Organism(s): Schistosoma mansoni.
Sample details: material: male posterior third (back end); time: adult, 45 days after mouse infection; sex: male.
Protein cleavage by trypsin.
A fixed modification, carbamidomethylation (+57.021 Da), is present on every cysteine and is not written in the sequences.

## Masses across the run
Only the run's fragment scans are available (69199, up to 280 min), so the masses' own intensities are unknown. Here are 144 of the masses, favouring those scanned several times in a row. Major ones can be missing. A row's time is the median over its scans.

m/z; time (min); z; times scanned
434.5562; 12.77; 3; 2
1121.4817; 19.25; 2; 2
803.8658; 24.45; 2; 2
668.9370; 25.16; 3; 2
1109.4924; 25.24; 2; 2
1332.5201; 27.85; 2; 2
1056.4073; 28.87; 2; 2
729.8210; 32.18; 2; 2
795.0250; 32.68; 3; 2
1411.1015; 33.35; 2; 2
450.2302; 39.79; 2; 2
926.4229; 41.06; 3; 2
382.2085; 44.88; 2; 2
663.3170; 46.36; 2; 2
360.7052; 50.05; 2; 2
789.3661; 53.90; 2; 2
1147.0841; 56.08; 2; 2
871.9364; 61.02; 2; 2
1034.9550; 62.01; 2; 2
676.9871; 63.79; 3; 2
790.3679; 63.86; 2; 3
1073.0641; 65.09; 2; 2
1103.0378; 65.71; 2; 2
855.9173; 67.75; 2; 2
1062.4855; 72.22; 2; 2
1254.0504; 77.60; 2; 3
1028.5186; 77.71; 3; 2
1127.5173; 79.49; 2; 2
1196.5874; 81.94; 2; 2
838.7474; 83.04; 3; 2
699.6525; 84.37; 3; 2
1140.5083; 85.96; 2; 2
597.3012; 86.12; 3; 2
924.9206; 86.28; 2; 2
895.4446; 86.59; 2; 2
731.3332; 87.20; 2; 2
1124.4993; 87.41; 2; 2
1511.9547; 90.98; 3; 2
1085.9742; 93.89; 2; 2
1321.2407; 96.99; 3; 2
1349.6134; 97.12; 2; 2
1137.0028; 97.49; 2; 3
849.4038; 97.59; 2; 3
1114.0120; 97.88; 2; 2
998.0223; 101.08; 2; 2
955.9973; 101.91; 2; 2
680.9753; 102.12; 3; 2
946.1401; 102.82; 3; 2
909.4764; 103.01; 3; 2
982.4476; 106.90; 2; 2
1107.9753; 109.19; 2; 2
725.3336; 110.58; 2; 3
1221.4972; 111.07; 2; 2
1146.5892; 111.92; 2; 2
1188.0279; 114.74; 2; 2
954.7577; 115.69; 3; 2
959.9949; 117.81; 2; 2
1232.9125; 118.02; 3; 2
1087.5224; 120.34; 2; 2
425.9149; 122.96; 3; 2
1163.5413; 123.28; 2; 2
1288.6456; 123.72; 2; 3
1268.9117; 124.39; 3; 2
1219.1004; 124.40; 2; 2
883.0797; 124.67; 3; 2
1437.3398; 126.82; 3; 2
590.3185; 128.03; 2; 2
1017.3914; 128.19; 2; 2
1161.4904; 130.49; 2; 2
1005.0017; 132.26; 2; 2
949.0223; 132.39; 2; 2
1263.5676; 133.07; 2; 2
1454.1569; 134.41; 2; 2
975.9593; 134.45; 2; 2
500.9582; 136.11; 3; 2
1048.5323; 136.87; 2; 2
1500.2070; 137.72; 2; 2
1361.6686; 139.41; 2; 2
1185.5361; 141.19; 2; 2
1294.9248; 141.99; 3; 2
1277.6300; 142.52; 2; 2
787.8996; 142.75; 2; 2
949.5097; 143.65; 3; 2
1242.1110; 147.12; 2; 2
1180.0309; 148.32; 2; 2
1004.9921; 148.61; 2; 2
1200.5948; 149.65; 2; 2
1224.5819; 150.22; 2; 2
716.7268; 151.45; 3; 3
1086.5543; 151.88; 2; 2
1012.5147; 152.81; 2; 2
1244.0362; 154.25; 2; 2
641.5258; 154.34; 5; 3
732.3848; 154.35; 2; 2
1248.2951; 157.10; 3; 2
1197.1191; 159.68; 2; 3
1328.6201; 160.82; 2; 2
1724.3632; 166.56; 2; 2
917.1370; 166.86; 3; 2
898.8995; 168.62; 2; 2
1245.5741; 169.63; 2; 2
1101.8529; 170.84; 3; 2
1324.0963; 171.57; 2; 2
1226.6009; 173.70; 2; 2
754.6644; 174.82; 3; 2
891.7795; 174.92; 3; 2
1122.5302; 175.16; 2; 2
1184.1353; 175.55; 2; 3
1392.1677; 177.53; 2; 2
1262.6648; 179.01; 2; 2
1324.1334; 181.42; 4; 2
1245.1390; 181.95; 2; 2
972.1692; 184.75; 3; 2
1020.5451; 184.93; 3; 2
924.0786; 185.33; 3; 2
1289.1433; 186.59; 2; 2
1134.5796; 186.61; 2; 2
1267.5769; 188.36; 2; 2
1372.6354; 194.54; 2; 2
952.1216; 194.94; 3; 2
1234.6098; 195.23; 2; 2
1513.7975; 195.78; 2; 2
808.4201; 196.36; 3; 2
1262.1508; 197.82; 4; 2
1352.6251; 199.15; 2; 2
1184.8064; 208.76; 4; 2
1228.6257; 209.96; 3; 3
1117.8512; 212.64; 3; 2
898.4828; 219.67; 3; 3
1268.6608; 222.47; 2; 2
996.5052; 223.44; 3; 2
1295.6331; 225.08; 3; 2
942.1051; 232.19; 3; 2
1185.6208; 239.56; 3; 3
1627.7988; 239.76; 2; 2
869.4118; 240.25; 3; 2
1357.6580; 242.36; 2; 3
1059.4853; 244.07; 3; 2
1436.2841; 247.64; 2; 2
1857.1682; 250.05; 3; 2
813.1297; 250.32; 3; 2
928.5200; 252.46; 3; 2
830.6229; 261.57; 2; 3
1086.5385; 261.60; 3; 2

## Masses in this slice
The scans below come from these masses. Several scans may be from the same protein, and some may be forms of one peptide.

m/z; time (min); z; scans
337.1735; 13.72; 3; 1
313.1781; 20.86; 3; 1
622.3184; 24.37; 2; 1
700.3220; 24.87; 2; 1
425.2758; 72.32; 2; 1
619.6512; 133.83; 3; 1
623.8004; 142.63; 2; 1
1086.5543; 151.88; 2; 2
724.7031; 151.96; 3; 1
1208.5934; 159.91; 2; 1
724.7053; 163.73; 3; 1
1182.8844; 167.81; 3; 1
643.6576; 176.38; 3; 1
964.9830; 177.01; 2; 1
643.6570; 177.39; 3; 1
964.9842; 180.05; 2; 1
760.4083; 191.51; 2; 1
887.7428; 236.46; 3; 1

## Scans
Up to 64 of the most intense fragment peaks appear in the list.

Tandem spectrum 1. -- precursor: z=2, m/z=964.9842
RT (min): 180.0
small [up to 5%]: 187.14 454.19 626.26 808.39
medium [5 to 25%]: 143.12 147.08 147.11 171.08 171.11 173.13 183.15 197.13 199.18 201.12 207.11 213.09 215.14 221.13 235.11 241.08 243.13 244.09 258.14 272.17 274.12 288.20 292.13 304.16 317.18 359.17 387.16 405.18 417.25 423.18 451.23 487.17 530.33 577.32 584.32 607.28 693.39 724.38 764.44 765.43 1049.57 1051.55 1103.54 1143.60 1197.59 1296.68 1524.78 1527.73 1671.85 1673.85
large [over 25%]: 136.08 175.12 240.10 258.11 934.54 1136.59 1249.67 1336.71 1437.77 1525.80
First choice: EQFSTSISDGIAYIIER (prob. 99%)
Source protein: TPM domain-containing protein (G4VT07)
Peak assignments:
ion	m/z
y10	1136.59
y8	934.54
y12	1336.71
b2-H2O	240.10
b2	258.11
y1	175.12
y11	1249.67
y13	1437.77
immonium Y	136.08
y9	1049.57
y15	1671.85
b3-H2O	387.16
y6	764.44
y4	530.33
internal FS	235.11
y14	1524.78
y5	693.39
internal SI	201.12
y3	417.25
internal IE-CO	215.14
b2-NH3	241.08
internal SI-CO	173.13
internal IE	243.13
b3	405.18
y2	304.16
internal FS-CO	207.11
internal GI	171.11
internal GI-CO	143.12

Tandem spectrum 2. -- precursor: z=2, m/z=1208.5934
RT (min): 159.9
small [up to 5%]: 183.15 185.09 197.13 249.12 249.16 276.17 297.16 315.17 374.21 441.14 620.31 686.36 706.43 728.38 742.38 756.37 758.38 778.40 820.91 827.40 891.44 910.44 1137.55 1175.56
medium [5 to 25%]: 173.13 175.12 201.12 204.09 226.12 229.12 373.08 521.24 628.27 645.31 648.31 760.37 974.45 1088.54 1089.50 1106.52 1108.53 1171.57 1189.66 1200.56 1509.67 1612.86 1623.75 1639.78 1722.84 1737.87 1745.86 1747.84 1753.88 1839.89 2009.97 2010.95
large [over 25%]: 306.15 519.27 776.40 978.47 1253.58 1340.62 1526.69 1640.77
First choice: unassigned
A peptide near this m/z would explain some peaks: TGFVGNSLLWSFQSDKEGWTR, 2+, precursor 1208.10. Ions: y1 175.12, y2 276.17, b3 306.15, y4 519.27, y5 648.31, y6 776.40, y7 891.44, y8 978.47, y9 1106.52, y10 1253.58, y11 1340.62, y12 1526.69, b15 1639.78

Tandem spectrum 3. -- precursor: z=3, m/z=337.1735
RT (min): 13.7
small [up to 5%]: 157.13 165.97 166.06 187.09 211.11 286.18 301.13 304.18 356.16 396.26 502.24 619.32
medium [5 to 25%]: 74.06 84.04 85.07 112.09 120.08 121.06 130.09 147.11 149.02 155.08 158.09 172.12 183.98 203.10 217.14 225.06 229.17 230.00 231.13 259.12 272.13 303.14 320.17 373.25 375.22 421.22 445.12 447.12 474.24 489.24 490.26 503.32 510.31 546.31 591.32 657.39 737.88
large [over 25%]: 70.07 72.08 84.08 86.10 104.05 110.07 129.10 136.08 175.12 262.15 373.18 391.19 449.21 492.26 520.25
First choice: YREAVESR (prob. 99%)
Source protein: TPM domain-containing protein (G4VT07)
Peak assignments:
ion	m/z
immonium V	72.08
y3	391.19
b4	520.25
y2	262.15
b3	449.21
y1	175.12
a4	492.26
y3-H2O	373.18
immonium Y	136.08
b2-NH3	303.14
y1-NH3	158.09
a3	421.22
immonium E-H2O	84.04
a5	591.32
b2	320.17
immonium R-NH3	112.09
y4	490.26
b4-H2O	502.24
y3-H2O^2	187.09
b5	619.32

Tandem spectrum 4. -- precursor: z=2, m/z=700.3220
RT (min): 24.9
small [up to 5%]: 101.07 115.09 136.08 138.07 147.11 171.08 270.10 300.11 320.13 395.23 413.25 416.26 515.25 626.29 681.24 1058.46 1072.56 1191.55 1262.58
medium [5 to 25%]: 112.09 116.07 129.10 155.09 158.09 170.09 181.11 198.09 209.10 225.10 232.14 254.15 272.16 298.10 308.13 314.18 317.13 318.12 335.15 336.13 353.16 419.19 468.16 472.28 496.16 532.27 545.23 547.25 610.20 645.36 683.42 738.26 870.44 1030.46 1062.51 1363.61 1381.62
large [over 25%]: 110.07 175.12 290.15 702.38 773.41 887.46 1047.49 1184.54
First choice: QSHCNAGLLEDR (prob. 99%)
Source protein: RGS domain-containing protein (G4LX25)
Peak assignments:
ion	m/z
immonium H	110.07
y9	1047.49
y1	175.12
y8	887.46
y10	1184.54
y6	702.38
y7	773.41
y2	290.15
b3-NH3	336.13
y1-NH3	158.09
y4	532.27
b2-H2O	198.09
internal HC	298.10
b3	353.16
internal SH	225.10
y9-NH3	1030.46
b3-H2O	335.15
b5-NH3	610.20
y8-NH3	870.44
immonium R-NH3	112.09
y3	419.19
y5	645.36
b7-NH3	738.26
b4-NH3	496.16
y4-NH3	515.25
b6-NH3	681.24
a1	101.07
internal HC-CO	270.10

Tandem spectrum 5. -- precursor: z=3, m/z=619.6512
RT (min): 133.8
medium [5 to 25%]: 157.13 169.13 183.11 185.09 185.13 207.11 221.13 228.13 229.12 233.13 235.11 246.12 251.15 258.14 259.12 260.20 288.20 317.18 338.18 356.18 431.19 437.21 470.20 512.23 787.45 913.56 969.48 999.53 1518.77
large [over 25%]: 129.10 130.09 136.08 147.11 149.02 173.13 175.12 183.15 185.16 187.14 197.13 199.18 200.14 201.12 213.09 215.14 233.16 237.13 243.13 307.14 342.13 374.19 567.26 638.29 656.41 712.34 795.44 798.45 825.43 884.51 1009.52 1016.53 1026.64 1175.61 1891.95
First choice: QYLFLETHICTIYR (prob. 90%)
Source protein: RGS domain-containing protein (G4LX25)
Peak assignments:
ion	m/z
immonium Y	136.08
y1	175.12
y5	712.34
y6	825.43
y2	338.18

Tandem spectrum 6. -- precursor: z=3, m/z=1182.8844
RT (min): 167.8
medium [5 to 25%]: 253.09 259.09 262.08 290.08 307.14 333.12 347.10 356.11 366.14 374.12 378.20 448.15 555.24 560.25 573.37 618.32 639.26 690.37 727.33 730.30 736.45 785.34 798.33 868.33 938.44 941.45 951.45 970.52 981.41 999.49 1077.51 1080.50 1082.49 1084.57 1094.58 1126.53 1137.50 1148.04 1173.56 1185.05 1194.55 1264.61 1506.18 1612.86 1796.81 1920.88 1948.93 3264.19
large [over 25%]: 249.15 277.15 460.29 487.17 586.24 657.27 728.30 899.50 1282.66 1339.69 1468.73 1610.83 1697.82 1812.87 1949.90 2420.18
First choice: unassigned

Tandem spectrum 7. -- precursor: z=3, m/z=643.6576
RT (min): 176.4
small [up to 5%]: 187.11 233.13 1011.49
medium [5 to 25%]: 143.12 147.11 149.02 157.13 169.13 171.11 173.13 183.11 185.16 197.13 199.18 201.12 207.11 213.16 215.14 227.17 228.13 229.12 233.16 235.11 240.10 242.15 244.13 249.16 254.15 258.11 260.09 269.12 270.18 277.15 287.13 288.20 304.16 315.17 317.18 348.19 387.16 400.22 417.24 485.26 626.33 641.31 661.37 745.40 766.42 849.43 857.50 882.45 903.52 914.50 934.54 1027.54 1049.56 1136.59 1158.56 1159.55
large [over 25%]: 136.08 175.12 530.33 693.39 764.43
The same neutral mass as scan 1, at another charge, but 4 min earlier. The peaks in common include that scan's y2, y3, y4, y5, y6, y8, y9 and y10.
First choice: EQFSTSISDGIAYIIER (prob. 99%)
Source protein: TPM domain-containing protein (G4VT07)
Peak assignments:
ion	m/z
y6	764.43
y5	693.39
y1	175.12
immonium Y	136.08
y4	530.33
y3	417.24
y8	934.54
b2-H2O	240.10
internal SI	201.12
b2	258.11
internal SI-CO	173.13
internal FS-CO	207.11
internal FS	235.11
internal GI-CO	143.12
internal IAY	348.19
internal SI-H2O	183.11
b3-H2O	387.16
y10	1136.59
internal GI	171.11
internal YI-CO	249.16
internal SDG	260.09
internal II	227.17
internal YI	277.15
internal II-CO	199.18
internal GIA	242.15
y2-NH3	287.13
y2	304.16
y9	1049.56
y3-NH3	400.22

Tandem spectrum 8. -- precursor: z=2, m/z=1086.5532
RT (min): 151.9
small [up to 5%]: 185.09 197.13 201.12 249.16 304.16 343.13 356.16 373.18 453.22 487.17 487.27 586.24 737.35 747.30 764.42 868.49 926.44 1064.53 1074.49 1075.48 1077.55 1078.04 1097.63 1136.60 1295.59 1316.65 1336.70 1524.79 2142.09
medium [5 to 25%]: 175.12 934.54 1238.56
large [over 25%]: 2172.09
Relative to scan 1, this peptide measures about 243.14 Da heavier. Recurring here: that scan's y1, y2, y6, y8, y10, y12 and y14.
First choice: SREQFSTSISDGIAYIIER (prob. 99%)
Source protein: TPM domain-containing protein (G4VT07)
Peak assignments:
ion	m/z
p	2172.09
y8	934.54
b11	1238.56
y1	175.12
y14	1524.79
b12	1295.59
p-H2O^2	1077.55
y12	1336.70
p-NH3^2	1078.04
y10	1136.60
b3	373.18
y6	764.42
b3-NH3	356.16
y2	304.16

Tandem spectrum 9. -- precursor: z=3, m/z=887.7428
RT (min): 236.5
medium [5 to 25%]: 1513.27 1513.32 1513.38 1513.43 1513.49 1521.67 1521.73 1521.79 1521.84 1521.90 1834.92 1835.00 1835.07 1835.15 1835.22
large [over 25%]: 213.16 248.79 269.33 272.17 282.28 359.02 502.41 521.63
First choice: unidentified

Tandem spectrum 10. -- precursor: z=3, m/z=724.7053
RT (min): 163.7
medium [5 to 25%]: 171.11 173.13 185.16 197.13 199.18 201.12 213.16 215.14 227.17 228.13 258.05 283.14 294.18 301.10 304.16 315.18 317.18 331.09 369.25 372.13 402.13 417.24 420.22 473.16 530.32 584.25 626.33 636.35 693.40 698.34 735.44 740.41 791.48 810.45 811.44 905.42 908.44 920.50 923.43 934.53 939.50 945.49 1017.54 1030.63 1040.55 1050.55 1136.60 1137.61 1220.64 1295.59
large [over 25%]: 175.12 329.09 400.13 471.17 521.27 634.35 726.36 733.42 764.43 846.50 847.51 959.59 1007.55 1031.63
The same neutral mass as scan 8, in a different charge state, but 12 min later. The peaks in common include scan 8's b12, y1, y2, y6, y8 and y10.
First choice: SREQFSTSISDGIAYIIER (prob. 90%)
Source protein: TPM domain-containing protein (G4VT07)
Peak assignments:
ion	m/z
y1	175.12
y6	764.43
y5	693.40
y2	304.16
b12	1295.59
y8	934.53
y10	1136.60
b8-H2O	905.42
y4	530.32
y3	417.24
b8	923.43

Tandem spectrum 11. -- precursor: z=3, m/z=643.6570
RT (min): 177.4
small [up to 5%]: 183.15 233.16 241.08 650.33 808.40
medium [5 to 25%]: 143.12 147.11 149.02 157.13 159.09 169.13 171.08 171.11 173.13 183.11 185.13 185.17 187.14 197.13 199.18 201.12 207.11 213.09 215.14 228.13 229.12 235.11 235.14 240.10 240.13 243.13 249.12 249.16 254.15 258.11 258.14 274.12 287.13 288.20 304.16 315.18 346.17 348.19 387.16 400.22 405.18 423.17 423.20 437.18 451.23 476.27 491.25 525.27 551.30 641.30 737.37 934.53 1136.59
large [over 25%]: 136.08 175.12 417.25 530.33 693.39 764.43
Same precursor as scan 7. The peaks in common include that scan's y1, y2, y3, y4, y5, y6, y8 and y10.
First choice: EQFSTSISDGIAYIIER (prob. 99%)
Source protein: TPM domain-containing protein (G4VT07)
Peak assignments:
ion	m/z
y6	764.43
y5	693.39
immonium Y	136.08
y1	175.12
y4	530.33
y3	417.25
b2-H2O	240.10
y8	934.53
internal FS	235.11
b2	258.11
internal SI-CO	173.13
internal SI	201.12
internal FS-CO	207.11
internal IE	243.13
internal GI	171.11
b3-H2O	387.16
y10	1136.59
y2	304.16
y2-NH3	287.13
internal IE-CO	215.14
internal IA-CO	157.13
internal GI-CO	143.12
internal SI-H2O	183.11
internal IAY	348.19
b3	405.18
internal IA	185.13
y3-NH3	400.22
b2-NH3	241.08

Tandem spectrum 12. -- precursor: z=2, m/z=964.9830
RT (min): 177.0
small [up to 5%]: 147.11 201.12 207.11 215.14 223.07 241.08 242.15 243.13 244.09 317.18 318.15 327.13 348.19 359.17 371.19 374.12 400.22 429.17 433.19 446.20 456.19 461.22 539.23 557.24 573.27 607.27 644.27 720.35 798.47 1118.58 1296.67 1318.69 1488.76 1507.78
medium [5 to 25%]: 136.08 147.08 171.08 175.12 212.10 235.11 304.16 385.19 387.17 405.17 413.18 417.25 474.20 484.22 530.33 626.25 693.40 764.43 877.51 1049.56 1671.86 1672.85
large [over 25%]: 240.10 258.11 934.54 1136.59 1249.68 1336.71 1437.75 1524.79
The same neutral mass as scan 7, in a different charge state. Shared peaks include scan 7's y2, y3, y4, y5, y6, y8, y9 and y10.
First choice: EQFSTSISDGIAYIIER (prob. 99%)
Source protein: TPM domain-containing protein (G4VT07)
Peak assignments:
ion	m/z
y10	1136.59
y8	934.54
y12	1336.71
y14	1524.79
y11	1249.68
b2-H2O	240.10
y13	1437.75
b2	258.11
y6	764.43
y9	1049.56
y1	175.12
b3-H2O	387.17
y15	1671.86
y3	417.25
y5	693.40
y4	530.33
b4-H2O	474.20
immonium Y	136.08
internal FS	235.11
b3	405.17
y2	304.16
y7	877.51
internal FS-CO	207.11
b2-NH3	241.08
internal GIA	242.15
internal IE	243.13
internal SI	201.12
y10-H2O	1118.58
y3-NH3	400.22
internal IE-CO	215.14
y12-H2O	1318.69
internal IAY	348.19

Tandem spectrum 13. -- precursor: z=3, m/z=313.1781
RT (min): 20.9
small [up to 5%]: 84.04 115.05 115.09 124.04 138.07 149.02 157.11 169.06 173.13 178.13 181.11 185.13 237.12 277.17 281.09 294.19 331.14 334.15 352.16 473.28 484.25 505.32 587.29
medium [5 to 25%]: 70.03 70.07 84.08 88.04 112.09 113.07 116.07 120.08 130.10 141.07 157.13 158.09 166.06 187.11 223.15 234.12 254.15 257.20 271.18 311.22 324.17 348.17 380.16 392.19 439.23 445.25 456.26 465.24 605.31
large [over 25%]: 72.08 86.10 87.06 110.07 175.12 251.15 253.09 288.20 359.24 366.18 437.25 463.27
First choice: LHDVNALR (prob. 99%)
Source protein: RGS domain-containing protein (G4LX25)
Peak assignments:
ion	m/z
y1	175.12
immonium L/I	86.10
immonium V	72.08
b3	366.18
y2	288.20
b2	251.15
immonium N	87.06
immonium H	110.07
y3	359.24
internal HD	253.09
a4	437.25
y4-NH3	456.26
y1-NH3	158.09
b3-H2O	348.17
internal AL-CO	157.13
immonium D	88.04
y2-NH3	271.18
b4	465.24
immonium R-NH3	112.09
a2	223.15
y4	473.28
internal AL	185.13
y1-H2O	157.11
internal HDV	352.16

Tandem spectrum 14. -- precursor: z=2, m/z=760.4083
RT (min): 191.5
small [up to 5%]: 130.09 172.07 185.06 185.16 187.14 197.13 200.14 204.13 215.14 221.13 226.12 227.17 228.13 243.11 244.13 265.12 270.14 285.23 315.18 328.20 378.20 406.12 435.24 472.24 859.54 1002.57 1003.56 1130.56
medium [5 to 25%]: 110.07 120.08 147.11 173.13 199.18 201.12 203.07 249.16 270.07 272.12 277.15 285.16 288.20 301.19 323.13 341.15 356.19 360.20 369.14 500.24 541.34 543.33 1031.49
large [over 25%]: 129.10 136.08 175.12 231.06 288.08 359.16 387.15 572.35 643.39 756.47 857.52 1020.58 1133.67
First choice: DDGVLYTIAGNLLR (prob. 99%)
Source protein: TPM domain-containing protein (G4VT07)
Peak assignments:
ion	m/z
y9	1020.58
b3	288.08
y10	1133.67
y8	857.52
y6	643.39
b2	231.06
y7	756.47
immonium Y	136.08
y1	175.12
a4	359.16
y5	572.35
b4	387.15
internal DGV	272.12
internal LY-CO	249.16
internal LL-CO	199.18
a2	203.07
y2	288.20
b3-H2O	270.07
internal LY	277.15
internal GNL	285.16
internal IAGN	356.19
b4-H2O	369.14
b5	500.24
internal GN	172.07
internal LL	227.17
internal AGN	243.11
internal LYT	378.20
y9-NH3	1003.56
internal TI	215.14
y9-H2O	1002.57
internal YT	265.12
a5	472.24
internal NL	228.13
internal TI-CO	187.14
internal NL-CO	200.14
internal TI-H2O	197.13

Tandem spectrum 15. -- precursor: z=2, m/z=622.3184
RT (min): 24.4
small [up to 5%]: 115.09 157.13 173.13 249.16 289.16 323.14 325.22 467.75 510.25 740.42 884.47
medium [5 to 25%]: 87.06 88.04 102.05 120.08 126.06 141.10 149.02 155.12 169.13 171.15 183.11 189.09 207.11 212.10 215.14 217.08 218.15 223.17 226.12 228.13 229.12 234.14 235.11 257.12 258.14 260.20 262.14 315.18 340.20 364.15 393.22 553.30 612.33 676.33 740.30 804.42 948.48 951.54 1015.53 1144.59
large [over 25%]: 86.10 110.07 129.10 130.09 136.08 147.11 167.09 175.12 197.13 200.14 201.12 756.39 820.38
First choice: LDPNKGPM[+15.9949]IDK (prob. 99%)
Source protein: RGS domain-containing protein (G4LX25)
Peak assignments:
ion	m/z
y1-H2O	129.10
immonium L/I	86.10
y1	147.11
y1-NH3	130.09
a2	201.12
y9	1015.53
y6-CH4SO	612.33
y6	676.33
b2	229.12
immonium N	87.06
immonium D	88.04
y2	262.14
y7	804.42
internal PNK	340.20
y7-CH4SO	740.42

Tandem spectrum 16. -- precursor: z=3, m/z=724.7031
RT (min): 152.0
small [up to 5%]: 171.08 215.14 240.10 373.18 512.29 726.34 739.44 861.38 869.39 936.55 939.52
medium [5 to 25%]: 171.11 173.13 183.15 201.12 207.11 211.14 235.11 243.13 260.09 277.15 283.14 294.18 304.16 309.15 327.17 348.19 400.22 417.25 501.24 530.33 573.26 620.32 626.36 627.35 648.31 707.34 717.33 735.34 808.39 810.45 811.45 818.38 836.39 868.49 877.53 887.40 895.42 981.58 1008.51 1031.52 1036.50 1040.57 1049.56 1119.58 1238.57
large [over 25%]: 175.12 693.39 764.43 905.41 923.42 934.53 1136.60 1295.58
The same neutral mass as scan 8, in a different charge state and at about the same time. The peaks in common include that scan's b3, b11, b12, y1, y2, y6, y8 and y10.
First choice: SREQFSTSISDGIAYIIER (prob. 99%)
Source protein: TPM domain-containing protein (G4VT07)
Peak assignments:
ion	m/z
y6	764.43
y10	1136.60
y5	693.39
b12	1295.58
b8-H2O	905.41
y8	934.53
b8	923.42
y1	175.12
y9	1049.56
a9	1008.51
b11	1238.57
y4	530.33
y3	417.25
b5	648.31
a8	895.42
b6	735.34
b9	1036.50
a5	620.32
b7	836.39
b4	501.24
b7-H2O	818.38
b6-H2O	717.33
internal GI	171.11
internal FS	235.11
a7	808.39
y3-NH3	400.22
internal IAY	348.19
internal SI-CO	173.13
y2	304.16
internal SI	201.12
y10-NH3	1119.58
internal SDG	260.09
internal FS-CO	207.11
internal IE	243.13
internal YI	277.15
a6	707.34
b3	373.18
internal IE-CO	215.14

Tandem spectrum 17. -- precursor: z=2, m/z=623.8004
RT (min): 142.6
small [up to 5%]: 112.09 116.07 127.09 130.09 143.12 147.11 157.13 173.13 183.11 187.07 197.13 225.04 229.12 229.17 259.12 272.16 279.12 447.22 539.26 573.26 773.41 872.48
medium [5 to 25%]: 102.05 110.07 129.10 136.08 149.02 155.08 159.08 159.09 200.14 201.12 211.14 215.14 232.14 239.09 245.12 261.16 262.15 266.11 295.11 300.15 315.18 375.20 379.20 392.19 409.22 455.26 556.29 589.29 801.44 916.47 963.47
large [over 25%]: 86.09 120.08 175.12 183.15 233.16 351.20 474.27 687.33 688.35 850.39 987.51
First choice: EGPIYMFFSR (prob. 99%)
Source protein: RGS domain-containing protein (G4LX25)
Peak assignments:
ion	m/z
immonium F	120.08
y6	850.39
internal PI-CO	183.15
y1	175.12
y5	687.33
b3-H2O	266.11
y4	556.29
immonium Y	136.08
y7	963.47
internal PI	211.14
y2-NH3	245.12
a1	102.05
internal GP	155.08
b4-H2O	379.20
y3-NH3	392.19
y3	409.22
internal YM	295.11
a2	159.08
y2	262.15
immonium R-NH3	112.09
internal MF	279.12
internal GP-CO	127.09
y4-NH3	539.26
b2	187.07
Another precursor seems to contribute: FLADLVDGLER, 2+, precursor 624.34. Ions: b2 261.16, b4 447.22, y4 474.27, y5 589.29, y7 801.44, y8 916.47, y9 987.51

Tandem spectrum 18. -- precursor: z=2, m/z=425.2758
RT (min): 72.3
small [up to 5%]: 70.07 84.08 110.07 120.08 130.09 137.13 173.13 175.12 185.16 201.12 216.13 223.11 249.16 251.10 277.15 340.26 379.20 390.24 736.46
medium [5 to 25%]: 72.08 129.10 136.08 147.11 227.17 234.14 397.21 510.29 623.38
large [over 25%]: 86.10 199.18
First choice: IILLYSK (prob. 98%)
Source protein: TPM domain-containing protein (G4VT07)
Peak assignments:
ion	m/z
immonium L/I	86.10
a2	199.18
b2	227.17
y2	234.14
y3	397.21
immonium Y	136.08
y1-H2O	129.10
y1	147.11
y5	623.38
y4	510.29
immonium K-NH3	84.08
y2-H2O	216.13
y1-NH3	130.09
internal LY-CO	249.16
internal YS	251.10
y3-H2O	379.20
b3	340.26
internal LLY	390.24
internal LY	277.15
internal YS-CO	223.11
y6	736.46

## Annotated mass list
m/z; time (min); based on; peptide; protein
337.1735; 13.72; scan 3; YREAVESR; TPM domain-containing protein (G4VT07)
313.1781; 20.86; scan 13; LHDVNALR; RGS domain-containing protein (G4LX25)
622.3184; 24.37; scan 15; LDPNKGPM[+15.9949]IDK; RGS domain-containing protein (G4LX25)
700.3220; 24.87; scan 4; QSHCNAGLLEDR; RGS domain-containing protein (G4LX25)
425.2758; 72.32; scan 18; IILLYSK; TPM domain-containing protein (G4VT07)
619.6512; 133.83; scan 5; QYLFLETHICTIYR; RGS domain-containing protein (G4LX25)
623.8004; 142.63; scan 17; EGPIYMFFSR; RGS domain-containing protein (G4LX25)
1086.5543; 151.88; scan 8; SREQFSTSISDGIAYIIER; TPM domain-containing protein (G4VT07)
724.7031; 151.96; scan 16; SREQFSTSISDGIAYIIER; TPM domain-containing protein (G4VT07)
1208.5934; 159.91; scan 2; unassigned; -
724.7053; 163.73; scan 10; SREQFSTSISDGIAYIIER; TPM domain-containing protein (G4VT07)
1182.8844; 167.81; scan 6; unassigned; -
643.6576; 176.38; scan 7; EQFSTSISDGIAYIIER; TPM domain-containing protein (G4VT07)
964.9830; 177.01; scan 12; EQFSTSISDGIAYIIER; TPM domain-containing protein (G4VT07)
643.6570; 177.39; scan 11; EQFSTSISDGIAYIIER; TPM domain-containing protein (G4VT07)
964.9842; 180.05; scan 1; EQFSTSISDGIAYIIER; TPM domain-containing protein (G4VT07)
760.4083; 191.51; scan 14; DDGVLYTIAGNLLR; TPM domain-containing protein (G4VT07)
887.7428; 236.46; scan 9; unassigned; -

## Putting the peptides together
- Scans 1, 3, 7, 8, 10, 11, 12, 14, 16 and 18: 5 peptides of TPM domain-containing protein (G4VT07). These scans cover residues 146-166 and 181-207 of its 216 residues.
- Scans 4, 5, 13, 15 and 17: 5 peptides of RGS domain-containing protein (G4LX25). These scans cover residues 27-40, 66-77, 156-163 and 251-271 of its 306 residues.